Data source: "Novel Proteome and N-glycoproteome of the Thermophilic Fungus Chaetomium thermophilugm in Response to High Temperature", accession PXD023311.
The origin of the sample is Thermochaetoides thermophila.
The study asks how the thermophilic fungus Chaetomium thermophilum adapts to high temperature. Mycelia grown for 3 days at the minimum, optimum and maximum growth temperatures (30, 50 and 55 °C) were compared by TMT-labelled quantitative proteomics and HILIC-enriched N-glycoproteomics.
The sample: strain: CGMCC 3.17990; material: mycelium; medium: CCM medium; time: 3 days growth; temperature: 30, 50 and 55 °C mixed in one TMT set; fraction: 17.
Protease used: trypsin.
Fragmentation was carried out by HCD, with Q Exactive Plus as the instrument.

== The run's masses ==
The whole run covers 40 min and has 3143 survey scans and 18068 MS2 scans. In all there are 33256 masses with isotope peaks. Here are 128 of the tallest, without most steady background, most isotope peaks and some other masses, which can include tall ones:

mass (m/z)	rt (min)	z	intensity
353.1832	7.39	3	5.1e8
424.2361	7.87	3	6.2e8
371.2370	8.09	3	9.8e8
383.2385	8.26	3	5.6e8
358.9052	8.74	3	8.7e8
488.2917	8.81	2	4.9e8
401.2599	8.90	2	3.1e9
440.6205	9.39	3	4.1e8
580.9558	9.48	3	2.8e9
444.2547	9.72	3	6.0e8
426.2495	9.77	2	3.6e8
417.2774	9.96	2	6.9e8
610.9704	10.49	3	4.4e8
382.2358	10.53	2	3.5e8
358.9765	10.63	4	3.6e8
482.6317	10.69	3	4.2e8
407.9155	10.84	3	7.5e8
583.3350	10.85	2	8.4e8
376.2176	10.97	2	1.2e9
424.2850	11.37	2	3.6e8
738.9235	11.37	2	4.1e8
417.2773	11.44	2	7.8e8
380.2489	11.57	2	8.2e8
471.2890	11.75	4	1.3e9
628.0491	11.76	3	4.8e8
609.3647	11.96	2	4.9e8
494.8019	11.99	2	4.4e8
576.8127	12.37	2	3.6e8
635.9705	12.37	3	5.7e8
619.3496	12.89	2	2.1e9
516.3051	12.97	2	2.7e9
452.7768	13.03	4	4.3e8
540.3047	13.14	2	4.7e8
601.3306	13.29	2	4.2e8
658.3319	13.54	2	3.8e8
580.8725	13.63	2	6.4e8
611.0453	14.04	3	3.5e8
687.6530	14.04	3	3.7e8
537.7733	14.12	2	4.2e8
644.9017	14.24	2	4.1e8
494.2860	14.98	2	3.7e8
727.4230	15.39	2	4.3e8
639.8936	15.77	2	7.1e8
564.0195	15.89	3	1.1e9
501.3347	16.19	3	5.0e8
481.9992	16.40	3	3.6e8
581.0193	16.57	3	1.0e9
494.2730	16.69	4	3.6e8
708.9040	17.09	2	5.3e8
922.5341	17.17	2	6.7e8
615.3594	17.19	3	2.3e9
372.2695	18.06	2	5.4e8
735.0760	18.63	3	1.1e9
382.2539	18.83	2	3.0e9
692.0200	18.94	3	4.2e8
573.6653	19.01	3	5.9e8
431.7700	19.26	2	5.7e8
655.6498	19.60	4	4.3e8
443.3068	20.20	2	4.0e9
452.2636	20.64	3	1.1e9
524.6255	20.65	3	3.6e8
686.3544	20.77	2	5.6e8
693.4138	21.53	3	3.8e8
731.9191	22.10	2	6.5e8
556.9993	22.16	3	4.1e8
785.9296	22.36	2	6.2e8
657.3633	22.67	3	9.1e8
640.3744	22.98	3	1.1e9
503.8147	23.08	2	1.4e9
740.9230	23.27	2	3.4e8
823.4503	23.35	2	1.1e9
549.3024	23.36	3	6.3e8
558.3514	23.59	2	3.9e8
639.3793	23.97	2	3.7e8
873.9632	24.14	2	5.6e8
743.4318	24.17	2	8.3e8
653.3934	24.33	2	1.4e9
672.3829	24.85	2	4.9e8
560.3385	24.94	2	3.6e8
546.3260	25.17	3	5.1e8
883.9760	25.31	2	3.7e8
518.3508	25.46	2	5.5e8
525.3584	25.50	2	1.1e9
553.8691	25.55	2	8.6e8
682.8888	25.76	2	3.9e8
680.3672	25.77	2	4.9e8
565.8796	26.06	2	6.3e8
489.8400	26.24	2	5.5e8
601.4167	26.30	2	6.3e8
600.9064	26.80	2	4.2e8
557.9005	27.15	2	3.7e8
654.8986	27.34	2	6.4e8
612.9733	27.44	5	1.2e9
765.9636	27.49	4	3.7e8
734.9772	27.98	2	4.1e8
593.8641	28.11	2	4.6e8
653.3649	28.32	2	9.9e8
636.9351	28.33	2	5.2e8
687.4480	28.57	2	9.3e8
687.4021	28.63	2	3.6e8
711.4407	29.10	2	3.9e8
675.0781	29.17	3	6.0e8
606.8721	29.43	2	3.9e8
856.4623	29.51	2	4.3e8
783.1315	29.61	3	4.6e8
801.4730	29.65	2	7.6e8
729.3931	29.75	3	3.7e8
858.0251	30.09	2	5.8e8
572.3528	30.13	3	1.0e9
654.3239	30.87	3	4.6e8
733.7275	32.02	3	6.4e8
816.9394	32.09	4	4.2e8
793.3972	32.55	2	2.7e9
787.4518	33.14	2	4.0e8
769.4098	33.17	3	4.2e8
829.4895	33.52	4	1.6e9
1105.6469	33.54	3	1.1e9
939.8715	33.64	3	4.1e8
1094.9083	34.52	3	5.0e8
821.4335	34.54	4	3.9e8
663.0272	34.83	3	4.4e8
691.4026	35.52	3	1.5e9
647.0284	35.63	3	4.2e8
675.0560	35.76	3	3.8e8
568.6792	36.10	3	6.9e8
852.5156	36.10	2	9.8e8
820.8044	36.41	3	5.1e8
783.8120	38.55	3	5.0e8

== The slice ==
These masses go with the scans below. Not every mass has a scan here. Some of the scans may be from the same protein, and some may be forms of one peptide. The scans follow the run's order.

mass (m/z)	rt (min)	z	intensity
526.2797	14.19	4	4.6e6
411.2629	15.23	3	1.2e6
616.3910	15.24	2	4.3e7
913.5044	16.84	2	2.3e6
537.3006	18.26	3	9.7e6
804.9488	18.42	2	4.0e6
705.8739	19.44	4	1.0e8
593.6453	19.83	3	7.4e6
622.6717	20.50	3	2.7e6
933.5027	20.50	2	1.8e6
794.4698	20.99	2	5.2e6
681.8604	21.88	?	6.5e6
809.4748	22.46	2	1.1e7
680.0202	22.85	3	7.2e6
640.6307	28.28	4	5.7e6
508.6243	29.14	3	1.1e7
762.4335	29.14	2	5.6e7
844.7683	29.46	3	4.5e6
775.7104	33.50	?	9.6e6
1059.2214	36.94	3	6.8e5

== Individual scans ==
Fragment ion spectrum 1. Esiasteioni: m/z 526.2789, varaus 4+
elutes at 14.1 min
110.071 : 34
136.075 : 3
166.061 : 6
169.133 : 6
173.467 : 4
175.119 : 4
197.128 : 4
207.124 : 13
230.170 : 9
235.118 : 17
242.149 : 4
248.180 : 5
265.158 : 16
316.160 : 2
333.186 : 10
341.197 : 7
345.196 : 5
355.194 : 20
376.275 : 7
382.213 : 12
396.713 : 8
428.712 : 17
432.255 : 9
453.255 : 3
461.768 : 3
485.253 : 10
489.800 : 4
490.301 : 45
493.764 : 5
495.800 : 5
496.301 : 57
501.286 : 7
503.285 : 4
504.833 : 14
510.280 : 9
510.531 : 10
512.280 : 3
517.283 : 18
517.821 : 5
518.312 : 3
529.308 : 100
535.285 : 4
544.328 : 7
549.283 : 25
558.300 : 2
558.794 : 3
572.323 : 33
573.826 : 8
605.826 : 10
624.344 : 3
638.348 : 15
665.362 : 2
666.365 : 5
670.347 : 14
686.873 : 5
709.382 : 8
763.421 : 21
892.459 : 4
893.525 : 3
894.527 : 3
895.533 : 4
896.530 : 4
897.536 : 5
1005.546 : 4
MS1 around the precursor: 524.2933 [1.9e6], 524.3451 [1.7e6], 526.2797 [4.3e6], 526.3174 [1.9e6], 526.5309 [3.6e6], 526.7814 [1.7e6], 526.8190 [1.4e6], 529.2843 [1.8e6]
Peak identities:
175.12	y1
333.19	y3
432.26	y4
529.31	y5
265.16	y5^2
666.37	y6
763.42	y7
382.21	y7^2
892.46	y8
1005.55	y9
345.20	b1
501.29	b3
572.32	b4
709.38	b5
355.19	b5^2
428.71	b6^2
485.25	b7^2
549.28	b8^2
605.83	b9^2
670.35	b10^2
316.16	y3-NH3
512.28	y5-NH3
558.30	y10-H2O^2
558.79	y10-NH3^2
544.33	a4
510.28	precursor-CH4SO^4
169.13	internal-PV-CO
197.13	internal-PV
207.12	internal-PH-CO
235.12	internal-PH
242.15	internal-LQ
110.07	imm. H
230.17	intact tag
510.53	precursor-CH4SO^4 M+1
Peptide matches:
1) (tmt)-DVGAHM(ox)LQLEPHPVTGR (confidence 99%)
From: 2-deoxy-D-gluconate 3-dehydrogenase-like protein (CTHT_0011470, G0S0W4, Chaetomium thermophilum)

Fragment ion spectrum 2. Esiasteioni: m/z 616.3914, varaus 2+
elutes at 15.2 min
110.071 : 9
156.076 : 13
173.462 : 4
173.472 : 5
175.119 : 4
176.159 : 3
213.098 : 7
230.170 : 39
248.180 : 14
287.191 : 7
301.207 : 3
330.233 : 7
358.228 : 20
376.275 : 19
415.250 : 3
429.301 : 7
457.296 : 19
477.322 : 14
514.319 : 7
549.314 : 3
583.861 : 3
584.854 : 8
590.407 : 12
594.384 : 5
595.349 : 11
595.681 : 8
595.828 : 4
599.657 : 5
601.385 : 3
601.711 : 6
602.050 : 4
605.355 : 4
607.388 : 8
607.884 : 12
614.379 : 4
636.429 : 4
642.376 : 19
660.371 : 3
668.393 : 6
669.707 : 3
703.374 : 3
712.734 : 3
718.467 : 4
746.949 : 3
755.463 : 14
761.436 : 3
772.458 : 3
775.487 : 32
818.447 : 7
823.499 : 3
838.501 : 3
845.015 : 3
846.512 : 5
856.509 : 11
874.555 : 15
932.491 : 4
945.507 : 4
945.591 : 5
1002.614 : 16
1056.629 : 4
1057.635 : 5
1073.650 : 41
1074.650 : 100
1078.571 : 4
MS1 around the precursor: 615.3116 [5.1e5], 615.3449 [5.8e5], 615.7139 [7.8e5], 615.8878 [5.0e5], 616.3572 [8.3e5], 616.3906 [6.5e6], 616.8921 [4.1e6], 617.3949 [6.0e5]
Peak identities:
376.28	y1
477.32	y2
590.41	y3
718.47	y4
775.49	y5
874.56	y6
945.59	y7
287.19	b1
358.23	b2
457.30	b3
514.32	b4
642.38	b5
755.46	b6
856.51	b7
838.50	b7-H2O
330.23	a2
429.30	a3
614.38	a5
607.39	precursor-H2O^2
607.88	precursor-NH3^2
230.17	intact tag
Peptide matches:
1) (tmt)-GAVGQLTK(tmt) (confidence 99%)
From: 2-deoxy-D-gluconate 3-dehydrogenase-like protein (CTHT_0011470, G0S0W4, Chaetomium thermophilum)

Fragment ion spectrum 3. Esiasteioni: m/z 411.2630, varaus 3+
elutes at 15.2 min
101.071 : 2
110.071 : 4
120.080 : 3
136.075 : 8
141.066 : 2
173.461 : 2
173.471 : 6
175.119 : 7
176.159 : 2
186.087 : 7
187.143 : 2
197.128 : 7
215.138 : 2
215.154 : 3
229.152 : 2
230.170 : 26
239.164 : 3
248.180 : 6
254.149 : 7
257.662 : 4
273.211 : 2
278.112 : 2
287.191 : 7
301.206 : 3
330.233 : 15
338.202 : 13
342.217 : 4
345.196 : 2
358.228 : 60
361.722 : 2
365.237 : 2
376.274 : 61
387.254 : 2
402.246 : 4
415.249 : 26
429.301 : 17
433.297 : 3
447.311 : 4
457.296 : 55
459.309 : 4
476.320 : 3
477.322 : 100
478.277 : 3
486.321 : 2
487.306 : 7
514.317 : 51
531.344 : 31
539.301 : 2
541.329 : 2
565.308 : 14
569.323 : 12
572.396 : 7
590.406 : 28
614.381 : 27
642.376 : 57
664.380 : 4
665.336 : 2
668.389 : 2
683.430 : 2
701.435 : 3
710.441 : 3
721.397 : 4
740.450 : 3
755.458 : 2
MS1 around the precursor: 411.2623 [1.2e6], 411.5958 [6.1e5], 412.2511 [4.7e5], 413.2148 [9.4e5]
The same neutral mass as scan 2, in a different charge state and at about the same time. The peaks in common include scan 2's b2, b3, b4, b5, b6, y1, y2 and y3.
Peak identities:
376.27	y1
477.32	y2
239.16	y2^2
590.41	y3
287.19	b1
358.23	b2
457.30	b3
514.32	b4
642.38	b5
755.46	b6
459.31	y2-H2O
572.40	y3-H2O
701.44	y4-NH3
330.23	a2
429.30	a3
486.32	a4
614.38	a5
186.09	internal-GQ
187.14	internal-LT-CO
197.13	internal-LT-H2O
215.14	internal-LT
101.07	imm. Q
230.17	intact tag
Peptide matches:
1) (tmt)-GAVGQLTK(tmt) (confidence 99%)
From: 2-deoxy-D-gluconate 3-dehydrogenase-like protein (CTHT_0011470, G0S0W4, Chaetomium thermophilum)

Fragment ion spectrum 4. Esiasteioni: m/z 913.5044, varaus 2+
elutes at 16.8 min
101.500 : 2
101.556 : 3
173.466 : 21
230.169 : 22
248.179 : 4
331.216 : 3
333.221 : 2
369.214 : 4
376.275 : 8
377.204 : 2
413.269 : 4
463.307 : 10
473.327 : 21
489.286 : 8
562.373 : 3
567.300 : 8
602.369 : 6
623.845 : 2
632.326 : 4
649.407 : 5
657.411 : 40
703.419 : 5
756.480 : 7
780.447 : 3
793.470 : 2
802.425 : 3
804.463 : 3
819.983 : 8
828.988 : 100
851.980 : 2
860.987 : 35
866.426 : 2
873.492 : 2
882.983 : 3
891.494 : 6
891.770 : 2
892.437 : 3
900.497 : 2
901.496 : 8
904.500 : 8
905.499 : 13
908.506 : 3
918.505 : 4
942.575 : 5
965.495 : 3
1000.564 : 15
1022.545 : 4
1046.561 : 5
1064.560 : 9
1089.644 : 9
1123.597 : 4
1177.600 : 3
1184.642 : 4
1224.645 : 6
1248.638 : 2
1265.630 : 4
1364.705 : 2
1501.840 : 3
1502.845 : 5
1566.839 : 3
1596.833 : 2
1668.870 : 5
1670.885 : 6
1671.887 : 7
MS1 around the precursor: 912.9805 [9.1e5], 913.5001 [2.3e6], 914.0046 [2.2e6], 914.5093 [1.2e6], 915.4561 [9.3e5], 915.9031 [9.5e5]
Peak identities:
376.28	y1
463.31	y2
562.37	y3
649.41	y4
780.45	y5
908.51	y6
1022.55	y7
1123.60	y8
1224.65	y9
331.22	b1
489.29	b3
602.37	b4
703.42	b5
804.46	b6
918.51	b7
1046.56	b8
1177.60	b9
900.50	b7-H2O
904.50	precursor-H2O^2
230.17	intact tag
Peptide matches:
1) (tmt)-TGTLTTNQMSVSK(tmt) (confidence 99%)
From: Calcium-transporting ATPase (CTHT_0054200, G0SBN4, Chaetomium thermophilum)

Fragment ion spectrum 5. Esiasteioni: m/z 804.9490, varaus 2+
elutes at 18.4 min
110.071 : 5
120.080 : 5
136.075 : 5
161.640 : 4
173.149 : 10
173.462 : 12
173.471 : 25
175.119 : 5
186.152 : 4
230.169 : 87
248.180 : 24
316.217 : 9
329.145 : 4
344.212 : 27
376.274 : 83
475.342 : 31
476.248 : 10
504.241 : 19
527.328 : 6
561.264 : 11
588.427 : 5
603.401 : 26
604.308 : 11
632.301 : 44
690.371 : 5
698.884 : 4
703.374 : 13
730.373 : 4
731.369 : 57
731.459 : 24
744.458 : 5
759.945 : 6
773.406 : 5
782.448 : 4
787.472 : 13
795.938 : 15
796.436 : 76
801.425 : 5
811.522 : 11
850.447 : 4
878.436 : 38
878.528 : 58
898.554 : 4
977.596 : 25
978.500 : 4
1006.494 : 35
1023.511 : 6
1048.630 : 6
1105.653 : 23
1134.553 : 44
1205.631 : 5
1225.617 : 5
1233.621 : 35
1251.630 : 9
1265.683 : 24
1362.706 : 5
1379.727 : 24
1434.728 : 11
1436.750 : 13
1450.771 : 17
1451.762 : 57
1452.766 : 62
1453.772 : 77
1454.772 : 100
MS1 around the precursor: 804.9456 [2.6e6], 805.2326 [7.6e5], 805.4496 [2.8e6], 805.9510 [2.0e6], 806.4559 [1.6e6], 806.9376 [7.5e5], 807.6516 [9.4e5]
Peak identities:
376.27	y1
475.34	y2
603.40	y3
731.46	y4
878.53	y5
977.60	y6
1048.63	y7
1105.65	y8
1265.68	y9
344.21	b1
504.24	b2
561.26	b3
632.30	b4
731.37	b5
878.44	b6
1006.49	b7
1134.55	b8
1233.62	b9
316.22	a1
476.25	a2
604.31	a4
703.37	a5
850.45	a6
978.50	a7
1205.63	a9
795.94	precursor-H2O^2
796.44	precursor-NH3^2
120.08	imm. F
230.17	intact tag
Peptide matches:
1) (tmt)-NC(cam)GAVFQQVK(tmt) (confidence 99%)
From: Putative 20S pre-rRNA protein (CTHT_0041360, G0SA85, Chaetomium thermophilum)

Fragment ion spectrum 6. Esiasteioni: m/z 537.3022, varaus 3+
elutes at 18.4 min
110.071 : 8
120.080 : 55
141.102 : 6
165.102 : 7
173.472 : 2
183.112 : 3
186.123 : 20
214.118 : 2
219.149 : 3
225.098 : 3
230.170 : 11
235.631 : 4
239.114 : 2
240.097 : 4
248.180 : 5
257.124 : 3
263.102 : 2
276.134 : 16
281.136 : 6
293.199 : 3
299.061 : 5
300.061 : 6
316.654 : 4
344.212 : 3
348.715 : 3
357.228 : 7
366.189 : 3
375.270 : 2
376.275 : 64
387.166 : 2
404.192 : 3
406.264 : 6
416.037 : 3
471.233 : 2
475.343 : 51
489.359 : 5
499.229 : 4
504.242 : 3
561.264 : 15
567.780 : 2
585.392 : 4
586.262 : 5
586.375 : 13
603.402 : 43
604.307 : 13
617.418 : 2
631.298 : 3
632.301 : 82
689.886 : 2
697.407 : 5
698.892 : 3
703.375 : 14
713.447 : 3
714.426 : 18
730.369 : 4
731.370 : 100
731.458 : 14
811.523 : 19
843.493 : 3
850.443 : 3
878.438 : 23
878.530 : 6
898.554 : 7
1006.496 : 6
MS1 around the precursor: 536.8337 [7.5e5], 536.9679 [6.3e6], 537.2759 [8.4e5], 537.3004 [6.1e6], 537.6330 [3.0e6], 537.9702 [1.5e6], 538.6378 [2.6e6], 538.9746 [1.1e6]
Peak identities:
376.28	y1
475.34	y2
603.40	y3
731.46	y4
878.53	y5
344.21	b1
504.24	b2
561.26	b3
632.30	b4
731.37	b5
878.44	b6
1006.50	b7
585.39	y3-H2O
586.38	y3-NH3
713.45	y4-H2O
604.31	a4
703.38	a5
850.44	a6
257.12	internal-QQ
276.13	internal-FQ
404.19	internal-FQQ
120.08	imm. F
230.17	intact tag
Peptide matches:
1) (tmt)-NC(cam)GAVFQQVK(tmt) via the M+1 peak (confidence 99%)
From: Putative 20S pre-rRNA protein (CTHT_0041360, G0SA85, Chaetomium thermophilum)

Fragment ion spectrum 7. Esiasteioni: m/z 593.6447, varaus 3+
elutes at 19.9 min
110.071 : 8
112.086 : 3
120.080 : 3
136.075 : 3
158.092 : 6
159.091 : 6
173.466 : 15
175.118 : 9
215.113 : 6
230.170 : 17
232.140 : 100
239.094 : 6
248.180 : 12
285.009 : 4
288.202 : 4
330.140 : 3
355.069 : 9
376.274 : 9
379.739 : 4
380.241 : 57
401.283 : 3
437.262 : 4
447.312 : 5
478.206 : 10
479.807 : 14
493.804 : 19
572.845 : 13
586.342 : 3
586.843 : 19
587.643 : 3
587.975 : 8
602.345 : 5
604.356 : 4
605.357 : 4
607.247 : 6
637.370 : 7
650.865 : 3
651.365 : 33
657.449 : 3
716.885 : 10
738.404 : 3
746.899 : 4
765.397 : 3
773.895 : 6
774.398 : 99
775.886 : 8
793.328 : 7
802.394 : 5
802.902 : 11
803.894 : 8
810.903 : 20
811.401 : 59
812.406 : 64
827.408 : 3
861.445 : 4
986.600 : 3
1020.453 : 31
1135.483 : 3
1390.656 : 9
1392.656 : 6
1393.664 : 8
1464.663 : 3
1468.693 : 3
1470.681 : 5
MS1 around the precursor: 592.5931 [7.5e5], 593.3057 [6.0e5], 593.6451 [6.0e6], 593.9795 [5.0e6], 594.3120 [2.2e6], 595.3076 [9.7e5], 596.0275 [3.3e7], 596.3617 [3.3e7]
Peak identities:
175.12	y1
232.14	y2
478.21	y4
607.25	y5
793.33	y6
1020.45	y9
1135.48	y10
380.24	b3^2
437.26	b5^2
986.60	b6
493.80	b6^2
586.84	b7^2
651.37	b8^2
716.89	b9^2
774.40	b10^2
802.90	b11^2
158.09	y1-NH3
215.11	y2-NH3
330.14	y3-NH3
765.40	b10-H2O^2
587.64	precursor-H2O^3
587.98	precursor-NH3^3
112.09	imm. R-NH3
159.09	imm. W
230.17	intact tag
Peptide matches:
1) (tmt)-GK(tmt)DGGLWEMDGR (confidence 99%)
From: Ubiquitin carboxyl-terminal hydrolase (CTHT_0032880, G0S5G5, Chaetomium thermophilum)

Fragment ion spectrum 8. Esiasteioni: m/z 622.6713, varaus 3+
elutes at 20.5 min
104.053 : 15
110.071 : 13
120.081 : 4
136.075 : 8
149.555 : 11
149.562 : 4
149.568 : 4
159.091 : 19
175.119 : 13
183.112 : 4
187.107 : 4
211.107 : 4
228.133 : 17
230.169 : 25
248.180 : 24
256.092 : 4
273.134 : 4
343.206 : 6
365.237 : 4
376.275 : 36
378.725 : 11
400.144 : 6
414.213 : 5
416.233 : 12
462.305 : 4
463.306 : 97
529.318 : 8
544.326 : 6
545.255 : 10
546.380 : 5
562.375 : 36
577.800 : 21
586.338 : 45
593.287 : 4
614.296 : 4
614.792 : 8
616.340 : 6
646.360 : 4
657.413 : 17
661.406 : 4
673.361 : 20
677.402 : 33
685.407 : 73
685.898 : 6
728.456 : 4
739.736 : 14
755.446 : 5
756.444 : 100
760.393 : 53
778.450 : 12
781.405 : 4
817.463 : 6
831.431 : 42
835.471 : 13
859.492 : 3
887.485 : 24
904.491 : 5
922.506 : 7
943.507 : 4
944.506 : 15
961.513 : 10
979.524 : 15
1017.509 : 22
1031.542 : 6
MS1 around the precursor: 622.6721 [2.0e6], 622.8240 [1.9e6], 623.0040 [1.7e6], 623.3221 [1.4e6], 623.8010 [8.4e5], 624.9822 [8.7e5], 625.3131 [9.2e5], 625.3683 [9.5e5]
Peak identities:
376.28	y1
463.31	y2
562.38	y3
677.40	y4
778.45	y5
835.47	y6
922.51	y7
979.52	y8
416.23	b2
529.32	b3
586.34	b4
685.41	b5
756.44	b6
887.49	b7
944.51	b8
1031.54	b9
817.46	y6-H2O
904.49	y7-H2O
961.51	y8-H2O
657.41	a5
859.49	a7
187.11	internal-VS
228.13	internal-GVA
104.05	imm. M
230.17	intact tag
Peptide matches:
1) (tmt)-ADIGVAMGSGTDVSK(tmt) (confidence 99%)
From: Calcium-transporting ATPase (CTHT_0054200, G0SBN4, Chaetomium thermophilum)

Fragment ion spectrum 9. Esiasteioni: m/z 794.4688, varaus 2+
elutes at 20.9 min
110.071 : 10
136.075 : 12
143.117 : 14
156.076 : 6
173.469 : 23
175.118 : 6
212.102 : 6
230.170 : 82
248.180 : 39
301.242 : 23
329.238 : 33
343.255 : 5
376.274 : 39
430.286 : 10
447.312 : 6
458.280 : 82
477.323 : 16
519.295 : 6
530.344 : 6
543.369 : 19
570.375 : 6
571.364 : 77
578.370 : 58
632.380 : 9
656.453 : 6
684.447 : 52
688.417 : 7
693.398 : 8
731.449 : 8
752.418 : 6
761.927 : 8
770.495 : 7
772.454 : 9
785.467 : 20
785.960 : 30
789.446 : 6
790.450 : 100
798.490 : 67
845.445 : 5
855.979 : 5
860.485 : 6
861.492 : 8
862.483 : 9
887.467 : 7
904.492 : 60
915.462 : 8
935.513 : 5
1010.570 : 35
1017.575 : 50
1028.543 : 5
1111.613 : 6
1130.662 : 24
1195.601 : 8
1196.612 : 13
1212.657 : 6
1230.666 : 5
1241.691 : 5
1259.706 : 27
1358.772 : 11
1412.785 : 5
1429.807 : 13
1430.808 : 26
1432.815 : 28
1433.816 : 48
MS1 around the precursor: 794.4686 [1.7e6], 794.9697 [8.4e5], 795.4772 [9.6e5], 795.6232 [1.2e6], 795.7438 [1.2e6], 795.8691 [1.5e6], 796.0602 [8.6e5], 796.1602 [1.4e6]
Peak identities:
376.27	y1
477.32	y2
578.37	y3
693.40	y4
790.45	y5
904.49	y6
1017.58	y7
1130.66	y8
1259.71	y9
329.24	b1
458.28	b2
571.36	b3
684.45	b4
798.49	b5
1010.57	b7
1111.61	b8
1212.66	b9
887.47	y6-NH3
1241.69	y9-H2O
301.24	a1
430.29	a2
543.37	a3
656.45	a4
770.50	a5
785.47	precursor-H2O^2
785.96	precursor-NH3^2
212.10	internal-NP
230.17	intact tag
Peptide matches:
1) (tmt)-VEIINPDTTK(tmt) (confidence 99%)
From: Uncharacterized protein (CTHT_0043070, G0SAQ0, Chaetomium thermophilum)

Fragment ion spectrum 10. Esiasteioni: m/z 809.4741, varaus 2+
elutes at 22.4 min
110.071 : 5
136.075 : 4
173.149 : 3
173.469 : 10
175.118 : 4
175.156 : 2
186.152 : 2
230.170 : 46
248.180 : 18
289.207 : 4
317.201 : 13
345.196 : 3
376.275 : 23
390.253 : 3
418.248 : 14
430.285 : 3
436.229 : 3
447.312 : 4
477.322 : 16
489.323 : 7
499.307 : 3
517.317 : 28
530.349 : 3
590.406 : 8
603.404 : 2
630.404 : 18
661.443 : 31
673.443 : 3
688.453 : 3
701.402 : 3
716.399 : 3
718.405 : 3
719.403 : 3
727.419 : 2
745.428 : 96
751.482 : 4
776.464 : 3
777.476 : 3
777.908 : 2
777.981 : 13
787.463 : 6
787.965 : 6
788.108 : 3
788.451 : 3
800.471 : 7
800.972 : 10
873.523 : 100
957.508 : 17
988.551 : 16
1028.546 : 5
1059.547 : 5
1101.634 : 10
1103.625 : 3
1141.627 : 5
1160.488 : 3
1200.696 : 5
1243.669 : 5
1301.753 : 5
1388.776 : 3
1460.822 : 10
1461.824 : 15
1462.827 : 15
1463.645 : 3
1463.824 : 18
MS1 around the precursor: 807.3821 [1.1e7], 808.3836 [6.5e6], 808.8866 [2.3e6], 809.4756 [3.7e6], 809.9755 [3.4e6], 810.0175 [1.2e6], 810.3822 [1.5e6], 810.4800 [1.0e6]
Peak identities:
376.28	y1
477.32	y2
590.41	y3
661.44	y4
776.46	y5
873.52	y6
988.55	y7
1101.63	y8
1200.70	y9
1301.75	y10
317.20	b1
418.25	b2
517.32	b3
630.40	b4
745.43	b5
957.51	b7
1028.55	b8
1141.63	b9
499.31	b3-H2O
727.42	b5-H2O
289.21	a1
390.25	a2
489.32	a3
800.47	precursor-H2O^2
230.17	intact tag
800.97	precursor-H2O^2 M+1
Peptide matches:
1) (tmt)-STVIDPDALTK(tmt) (confidence 99%)
From: UBX domain-containing protein (CTHT_0055830, G0SC40, Chaetomium thermophilum)

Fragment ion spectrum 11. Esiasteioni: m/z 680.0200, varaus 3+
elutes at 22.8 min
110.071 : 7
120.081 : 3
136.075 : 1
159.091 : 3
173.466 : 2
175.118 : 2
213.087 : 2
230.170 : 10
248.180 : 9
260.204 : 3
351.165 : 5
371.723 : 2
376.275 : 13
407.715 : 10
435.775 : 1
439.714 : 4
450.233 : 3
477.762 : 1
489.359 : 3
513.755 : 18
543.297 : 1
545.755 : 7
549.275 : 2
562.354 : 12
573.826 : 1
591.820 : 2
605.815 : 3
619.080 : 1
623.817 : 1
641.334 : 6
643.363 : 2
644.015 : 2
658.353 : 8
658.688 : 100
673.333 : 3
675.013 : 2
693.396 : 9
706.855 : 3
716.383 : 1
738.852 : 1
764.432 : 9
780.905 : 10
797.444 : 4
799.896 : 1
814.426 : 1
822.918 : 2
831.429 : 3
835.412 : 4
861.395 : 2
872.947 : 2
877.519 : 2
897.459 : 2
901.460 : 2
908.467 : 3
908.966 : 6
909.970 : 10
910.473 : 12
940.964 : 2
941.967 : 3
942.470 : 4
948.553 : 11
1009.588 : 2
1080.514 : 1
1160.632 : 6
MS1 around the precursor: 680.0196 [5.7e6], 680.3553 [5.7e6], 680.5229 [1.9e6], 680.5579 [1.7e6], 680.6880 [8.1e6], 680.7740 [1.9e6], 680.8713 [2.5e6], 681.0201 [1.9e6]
Peak identities:
376.28	y1
562.35	y2
693.40	y3
764.43	y4
877.52	y5
948.55	y6
1160.63	y8
716.38	y10^2
780.91	y11^2
831.43	y12^2
439.71	b5^2
545.76	b7^2
673.33	b10^2
738.85	b11^2
822.92	y12-NH3^2
543.30	b3-CH4SO
814.43	b5-CH4SO
861.40	b5-NH3
658.69	precursor-CH4SO^3
159.09	imm. W
230.17	intact tag
Peptide matches:
1) (tmt)-M(ox)TERDPDALAMWK(tmt) (confidence 99%)
From: arginine--tRNA ligase (CTHT_0039930, G0S8Q1, Chaetomium thermophilum)

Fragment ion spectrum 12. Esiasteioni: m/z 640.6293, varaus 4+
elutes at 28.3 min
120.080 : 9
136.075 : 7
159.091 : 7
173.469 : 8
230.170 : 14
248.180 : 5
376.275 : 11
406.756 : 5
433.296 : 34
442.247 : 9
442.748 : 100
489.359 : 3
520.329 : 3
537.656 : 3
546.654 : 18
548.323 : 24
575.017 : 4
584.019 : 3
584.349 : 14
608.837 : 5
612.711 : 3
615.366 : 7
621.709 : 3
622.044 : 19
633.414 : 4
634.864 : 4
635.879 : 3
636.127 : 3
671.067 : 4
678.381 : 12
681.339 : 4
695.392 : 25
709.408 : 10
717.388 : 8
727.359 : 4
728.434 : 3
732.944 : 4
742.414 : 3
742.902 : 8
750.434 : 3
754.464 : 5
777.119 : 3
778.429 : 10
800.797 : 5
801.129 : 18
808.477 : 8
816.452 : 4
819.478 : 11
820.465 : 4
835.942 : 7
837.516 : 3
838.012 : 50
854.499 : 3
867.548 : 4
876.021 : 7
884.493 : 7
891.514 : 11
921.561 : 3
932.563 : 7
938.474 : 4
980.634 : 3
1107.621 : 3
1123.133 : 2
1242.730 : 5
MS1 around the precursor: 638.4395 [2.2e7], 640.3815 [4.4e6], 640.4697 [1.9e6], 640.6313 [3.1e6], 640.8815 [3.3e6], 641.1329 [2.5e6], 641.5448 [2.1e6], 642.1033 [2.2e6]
Peak identities: none
Peptide matches: none found

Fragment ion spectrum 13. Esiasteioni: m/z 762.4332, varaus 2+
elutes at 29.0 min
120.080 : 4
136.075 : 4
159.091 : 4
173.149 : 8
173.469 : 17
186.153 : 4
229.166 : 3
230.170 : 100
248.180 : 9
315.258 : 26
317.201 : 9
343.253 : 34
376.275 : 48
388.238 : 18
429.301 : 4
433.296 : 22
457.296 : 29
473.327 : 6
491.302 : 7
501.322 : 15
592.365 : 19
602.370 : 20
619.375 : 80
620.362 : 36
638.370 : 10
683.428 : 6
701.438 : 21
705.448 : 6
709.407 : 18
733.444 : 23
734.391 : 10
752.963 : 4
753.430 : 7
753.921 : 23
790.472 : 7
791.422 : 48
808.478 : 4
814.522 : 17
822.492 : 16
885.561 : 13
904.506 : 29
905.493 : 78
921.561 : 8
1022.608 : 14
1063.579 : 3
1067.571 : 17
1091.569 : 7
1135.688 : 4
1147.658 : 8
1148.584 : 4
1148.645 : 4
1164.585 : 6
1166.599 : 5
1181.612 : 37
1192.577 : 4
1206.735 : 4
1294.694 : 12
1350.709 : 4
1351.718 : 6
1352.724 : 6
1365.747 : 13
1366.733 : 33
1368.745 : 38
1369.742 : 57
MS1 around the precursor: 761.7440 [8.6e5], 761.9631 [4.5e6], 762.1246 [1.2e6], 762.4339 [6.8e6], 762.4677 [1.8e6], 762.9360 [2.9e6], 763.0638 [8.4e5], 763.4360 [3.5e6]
Peak identities:
376.28	y1
433.30	y2
619.38	y3
791.42	y5
904.51	y6
1067.57	y7
1181.61	y8
343.25	b1
457.30	b2
620.36	b3
733.44	b4
905.49	b6
1091.57	b7
1148.58	b8
1164.59	y8-NH3
315.26	a1
429.30	a2
592.37	a3
705.45	a4
1063.58	a7
753.43	precursor-H2O^2
753.92	precursor-NH3^2
136.08	imm. Y
159.09	imm. W
230.17	intact tag
Peptide matches:
1) (tmt)-INYLGDWGK(tmt) (confidence 99%)
From: arginine--tRNA ligase (CTHT_0039930, G0S8Q1, Chaetomium thermophilum)

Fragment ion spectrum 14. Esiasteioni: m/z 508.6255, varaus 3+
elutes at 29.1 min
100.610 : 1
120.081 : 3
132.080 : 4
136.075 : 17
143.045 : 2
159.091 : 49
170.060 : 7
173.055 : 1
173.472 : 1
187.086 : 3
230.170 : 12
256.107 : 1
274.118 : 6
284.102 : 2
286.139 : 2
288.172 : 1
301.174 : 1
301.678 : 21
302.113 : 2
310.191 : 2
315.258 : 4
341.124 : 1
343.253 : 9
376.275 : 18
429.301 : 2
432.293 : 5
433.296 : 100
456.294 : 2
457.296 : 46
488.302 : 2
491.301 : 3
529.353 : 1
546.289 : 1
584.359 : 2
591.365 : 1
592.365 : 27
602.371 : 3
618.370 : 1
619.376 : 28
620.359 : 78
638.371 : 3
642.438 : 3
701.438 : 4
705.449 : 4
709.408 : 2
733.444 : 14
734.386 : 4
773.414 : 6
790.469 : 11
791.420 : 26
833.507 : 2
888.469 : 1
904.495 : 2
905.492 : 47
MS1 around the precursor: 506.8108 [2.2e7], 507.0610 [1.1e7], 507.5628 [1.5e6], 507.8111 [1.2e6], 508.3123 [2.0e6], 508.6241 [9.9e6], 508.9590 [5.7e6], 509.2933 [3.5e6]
The same neutral mass as scan 13, at another charge and at about the same time. The peaks in common include scan 13's b2, b3, b4, b6, y1, y2, y3 and y5.
Peak identities:
376.28	y1
433.30	y2
619.38	y3
310.19	y3^2
791.42	y5
343.25	b1
457.30	b2
620.36	b3
733.44	b4
790.47	b5
905.49	b6
301.68	y3-NH3^2
773.41	y5-H2O
888.47	b6-NH3
315.26	a1
429.30	a2
592.37	a3
705.45	a4
173.06	internal-GD
274.12	internal-DW-CO
286.14	internal-LGD
302.11	internal-DW
136.08	imm. Y
159.09	imm. W
230.17	intact tag
Peptide matches:
1) (tmt)-INYLGDWGK(tmt) (confidence 99%)
From: arginine--tRNA ligase (CTHT_0039930, G0S8Q1, Chaetomium thermophilum)

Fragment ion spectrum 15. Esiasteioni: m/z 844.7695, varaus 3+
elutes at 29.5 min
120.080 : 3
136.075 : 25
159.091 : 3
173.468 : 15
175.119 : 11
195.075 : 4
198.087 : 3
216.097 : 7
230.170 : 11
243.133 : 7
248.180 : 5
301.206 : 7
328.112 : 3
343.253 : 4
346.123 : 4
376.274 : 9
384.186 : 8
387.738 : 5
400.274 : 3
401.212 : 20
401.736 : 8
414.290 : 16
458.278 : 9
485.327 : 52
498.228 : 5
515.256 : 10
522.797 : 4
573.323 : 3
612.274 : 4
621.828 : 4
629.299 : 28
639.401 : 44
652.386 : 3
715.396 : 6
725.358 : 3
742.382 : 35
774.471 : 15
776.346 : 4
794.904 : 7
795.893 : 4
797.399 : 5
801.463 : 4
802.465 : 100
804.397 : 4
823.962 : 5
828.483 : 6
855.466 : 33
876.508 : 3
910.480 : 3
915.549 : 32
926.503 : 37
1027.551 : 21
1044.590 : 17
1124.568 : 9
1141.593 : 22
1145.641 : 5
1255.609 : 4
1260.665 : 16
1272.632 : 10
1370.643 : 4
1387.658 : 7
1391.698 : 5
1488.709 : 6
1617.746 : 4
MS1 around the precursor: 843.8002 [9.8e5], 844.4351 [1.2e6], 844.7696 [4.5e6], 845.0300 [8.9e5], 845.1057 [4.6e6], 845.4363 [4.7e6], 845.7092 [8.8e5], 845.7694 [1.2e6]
Peak identities:
175.12	y1
401.21	y3
515.26	y4
629.30	y5
742.38	y6
855.47	y7
926.50	y8
1027.55	y9
1141.59	y10
1272.63	y11
1387.66	y12
1488.71	y13
1617.75	y14
301.21	b1
414.29	b2
485.33	b3
639.40	b5
802.47	b6
915.55	b7
1044.59	b8
1145.64	b9
1260.67	b10
1391.70	b11
384.19	y3-NH3
498.23	y4-NH3
612.27	y5-NH3
725.36	y6-NH3
1124.57	y10-NH3
1255.61	y11-NH3
1370.64	y12-NH3
774.47	a6
198.09	internal-NT-H2O
216.10	internal-NT
243.13	internal-IE
328.11	internal-ETD-H2O
346.12	internal-ETD
136.08	imm. Y
230.17	intact tag
Peptide matches:
1) (tmt)-AIAPGYIETDMNTALLNNPER (confidence 99%)
From: 2-deoxy-D-gluconate 3-dehydrogenase-like protein (CTHT_0011470, G0S0W4, Chaetomium thermophilum)

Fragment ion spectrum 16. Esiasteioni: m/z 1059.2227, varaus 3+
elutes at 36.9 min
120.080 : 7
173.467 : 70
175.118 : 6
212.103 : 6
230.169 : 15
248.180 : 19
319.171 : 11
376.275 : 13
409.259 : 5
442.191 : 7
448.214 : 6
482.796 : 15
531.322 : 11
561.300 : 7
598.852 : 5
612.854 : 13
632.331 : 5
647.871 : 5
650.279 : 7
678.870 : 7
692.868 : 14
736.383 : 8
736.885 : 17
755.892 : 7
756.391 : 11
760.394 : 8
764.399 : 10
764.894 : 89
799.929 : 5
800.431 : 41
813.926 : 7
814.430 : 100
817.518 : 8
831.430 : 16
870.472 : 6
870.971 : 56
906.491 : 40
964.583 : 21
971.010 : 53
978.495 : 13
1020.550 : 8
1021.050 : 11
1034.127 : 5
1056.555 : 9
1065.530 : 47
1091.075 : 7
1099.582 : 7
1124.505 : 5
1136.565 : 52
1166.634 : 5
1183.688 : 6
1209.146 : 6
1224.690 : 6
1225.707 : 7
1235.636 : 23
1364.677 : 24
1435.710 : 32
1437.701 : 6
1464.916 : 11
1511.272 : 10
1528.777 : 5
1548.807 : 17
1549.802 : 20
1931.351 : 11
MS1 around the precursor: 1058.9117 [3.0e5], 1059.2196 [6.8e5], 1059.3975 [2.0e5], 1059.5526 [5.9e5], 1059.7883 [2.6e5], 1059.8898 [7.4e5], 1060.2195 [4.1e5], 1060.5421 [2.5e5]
Peak identities:
175.12	y1
319.17	y3
448.21	y4
561.30	y5
632.33	y6
760.39	y7
831.43	y8
978.50	y9
1065.53	y10
1136.57	y11
1235.64	y12
1364.68	y13
1435.71	y14
1548.81	y15
817.52	b3
409.26	b3^2
964.58	b4
482.80	b4^2
531.32	b5^2
1224.69	b6
612.85	b6^2
692.87	b7^2
736.38	b8^2
1528.78	b9
764.89	b9^2
814.43	b10^2
870.97	b11^2
906.49	b12^2
971.01	b13^2
1020.55	b14^2
1099.58	b16^2
755.89	b9-H2O^2
1091.08	b16-NH3^2
120.08	imm. F
230.17	intact tag
756.39	b9-H2O^2 M+1
1021.05	b14^2 M+1
1549.80	y15 M+1
Peptide matches:
1) (tmt)-TK(tmt)EFPYC(cam)SGVLAEVASFAQALESGR (confidence 99%)
From: Oxidoreductase-like protein (CTHT_0064410, G0SEN8, Chaetomium thermophilum)

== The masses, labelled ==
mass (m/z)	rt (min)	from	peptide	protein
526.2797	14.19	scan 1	(tmt)-DVGAHM(ox)LQLEPHPVTGR	2-deoxy-D-gluconate 3-dehydrogenase-like protein (G0S0W4)
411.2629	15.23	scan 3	(tmt)-GAVGQLTK(tmt)	2-deoxy-D-gluconate 3-dehydrogenase-like protein (G0S0W4)
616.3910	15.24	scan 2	(tmt)-GAVGQLTK(tmt)	2-deoxy-D-gluconate 3-dehydrogenase-like protein (G0S0W4)
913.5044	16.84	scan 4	(tmt)-TGTLTTNQMSVSK(tmt)	Calcium-transporting ATPase (G0SBN4)
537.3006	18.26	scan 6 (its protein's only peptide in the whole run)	(tmt)-NC(cam)GAVFQQVK(tmt) via the M+1 peak	Putative 20S pre-rRNA protein (G0SA85) (rests on one peptide)
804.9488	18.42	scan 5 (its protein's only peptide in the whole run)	(tmt)-NC(cam)GAVFQQVK(tmt)	Putative 20S pre-rRNA protein (G0SA85) (rests on one peptide)
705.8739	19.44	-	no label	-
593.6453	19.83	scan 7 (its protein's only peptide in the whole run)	(tmt)-GK(tmt)DGGLWEMDGR	Ubiquitin carboxyl-terminal hydrolase (G0S5G5) (rests on one peptide)
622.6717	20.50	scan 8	(tmt)-ADIGVAMGSGTDVSK(tmt)	Calcium-transporting ATPase (G0SBN4)
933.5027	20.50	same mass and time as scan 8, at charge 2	(tmt)-ADIGVAMGSGTDVSK(tmt)	Calcium-transporting ATPase (G0SBN4)
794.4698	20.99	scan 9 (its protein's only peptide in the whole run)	(tmt)-VEIINPDTTK(tmt)	Uncharacterized protein (G0SAQ0) (rests on one peptide)
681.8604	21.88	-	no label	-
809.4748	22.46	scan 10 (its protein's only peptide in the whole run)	(tmt)-STVIDPDALTK(tmt)	UBX domain-containing protein (G0SC40) (rests on one peptide)
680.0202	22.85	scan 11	(tmt)-M(ox)TERDPDALAMWK(tmt)	arginine--tRNA ligase (G0S8Q1)
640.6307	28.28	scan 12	no label	-
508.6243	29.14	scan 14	(tmt)-INYLGDWGK(tmt)	arginine--tRNA ligase (G0S8Q1)
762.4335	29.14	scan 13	(tmt)-INYLGDWGK(tmt)	arginine--tRNA ligase (G0S8Q1)
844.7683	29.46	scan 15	(tmt)-AIAPGYIETDMNTALLNNPER	2-deoxy-D-gluconate 3-dehydrogenase-like protein (G0S0W4)
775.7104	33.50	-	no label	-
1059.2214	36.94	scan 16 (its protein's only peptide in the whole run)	(tmt)-TK(tmt)EFPYC(cam)SGVLAEVASFAQALESGR	Oxidoreductase-like protein (G0SEN8) (rests on one peptide)

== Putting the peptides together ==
- Scans 1, 2, 3 and 15: 3 peptides of 2-deoxy-D-gluconate 3-dehydrogenase-like protein (CTHT_0011470, G0S0W4, Chaetomium thermophilum). These scans cover residues 132-148, 175-182 and 197-217 of its 259 residues.
- Scans 4 and 8: 2 peptides of Calcium-transporting ATPase (CTHT_0054200, G0SBN4, Chaetomium thermophilum). These scans cover residues 350-362 and 703-717 of its 995 residues.
- Scans 11, 13 and 14: 2 peptides of arginine--tRNA ligase (CTHT_0039930, G0S8Q1, Chaetomium thermophilum). These scans cover residues 201-209 and 282-294 of its 639 residues.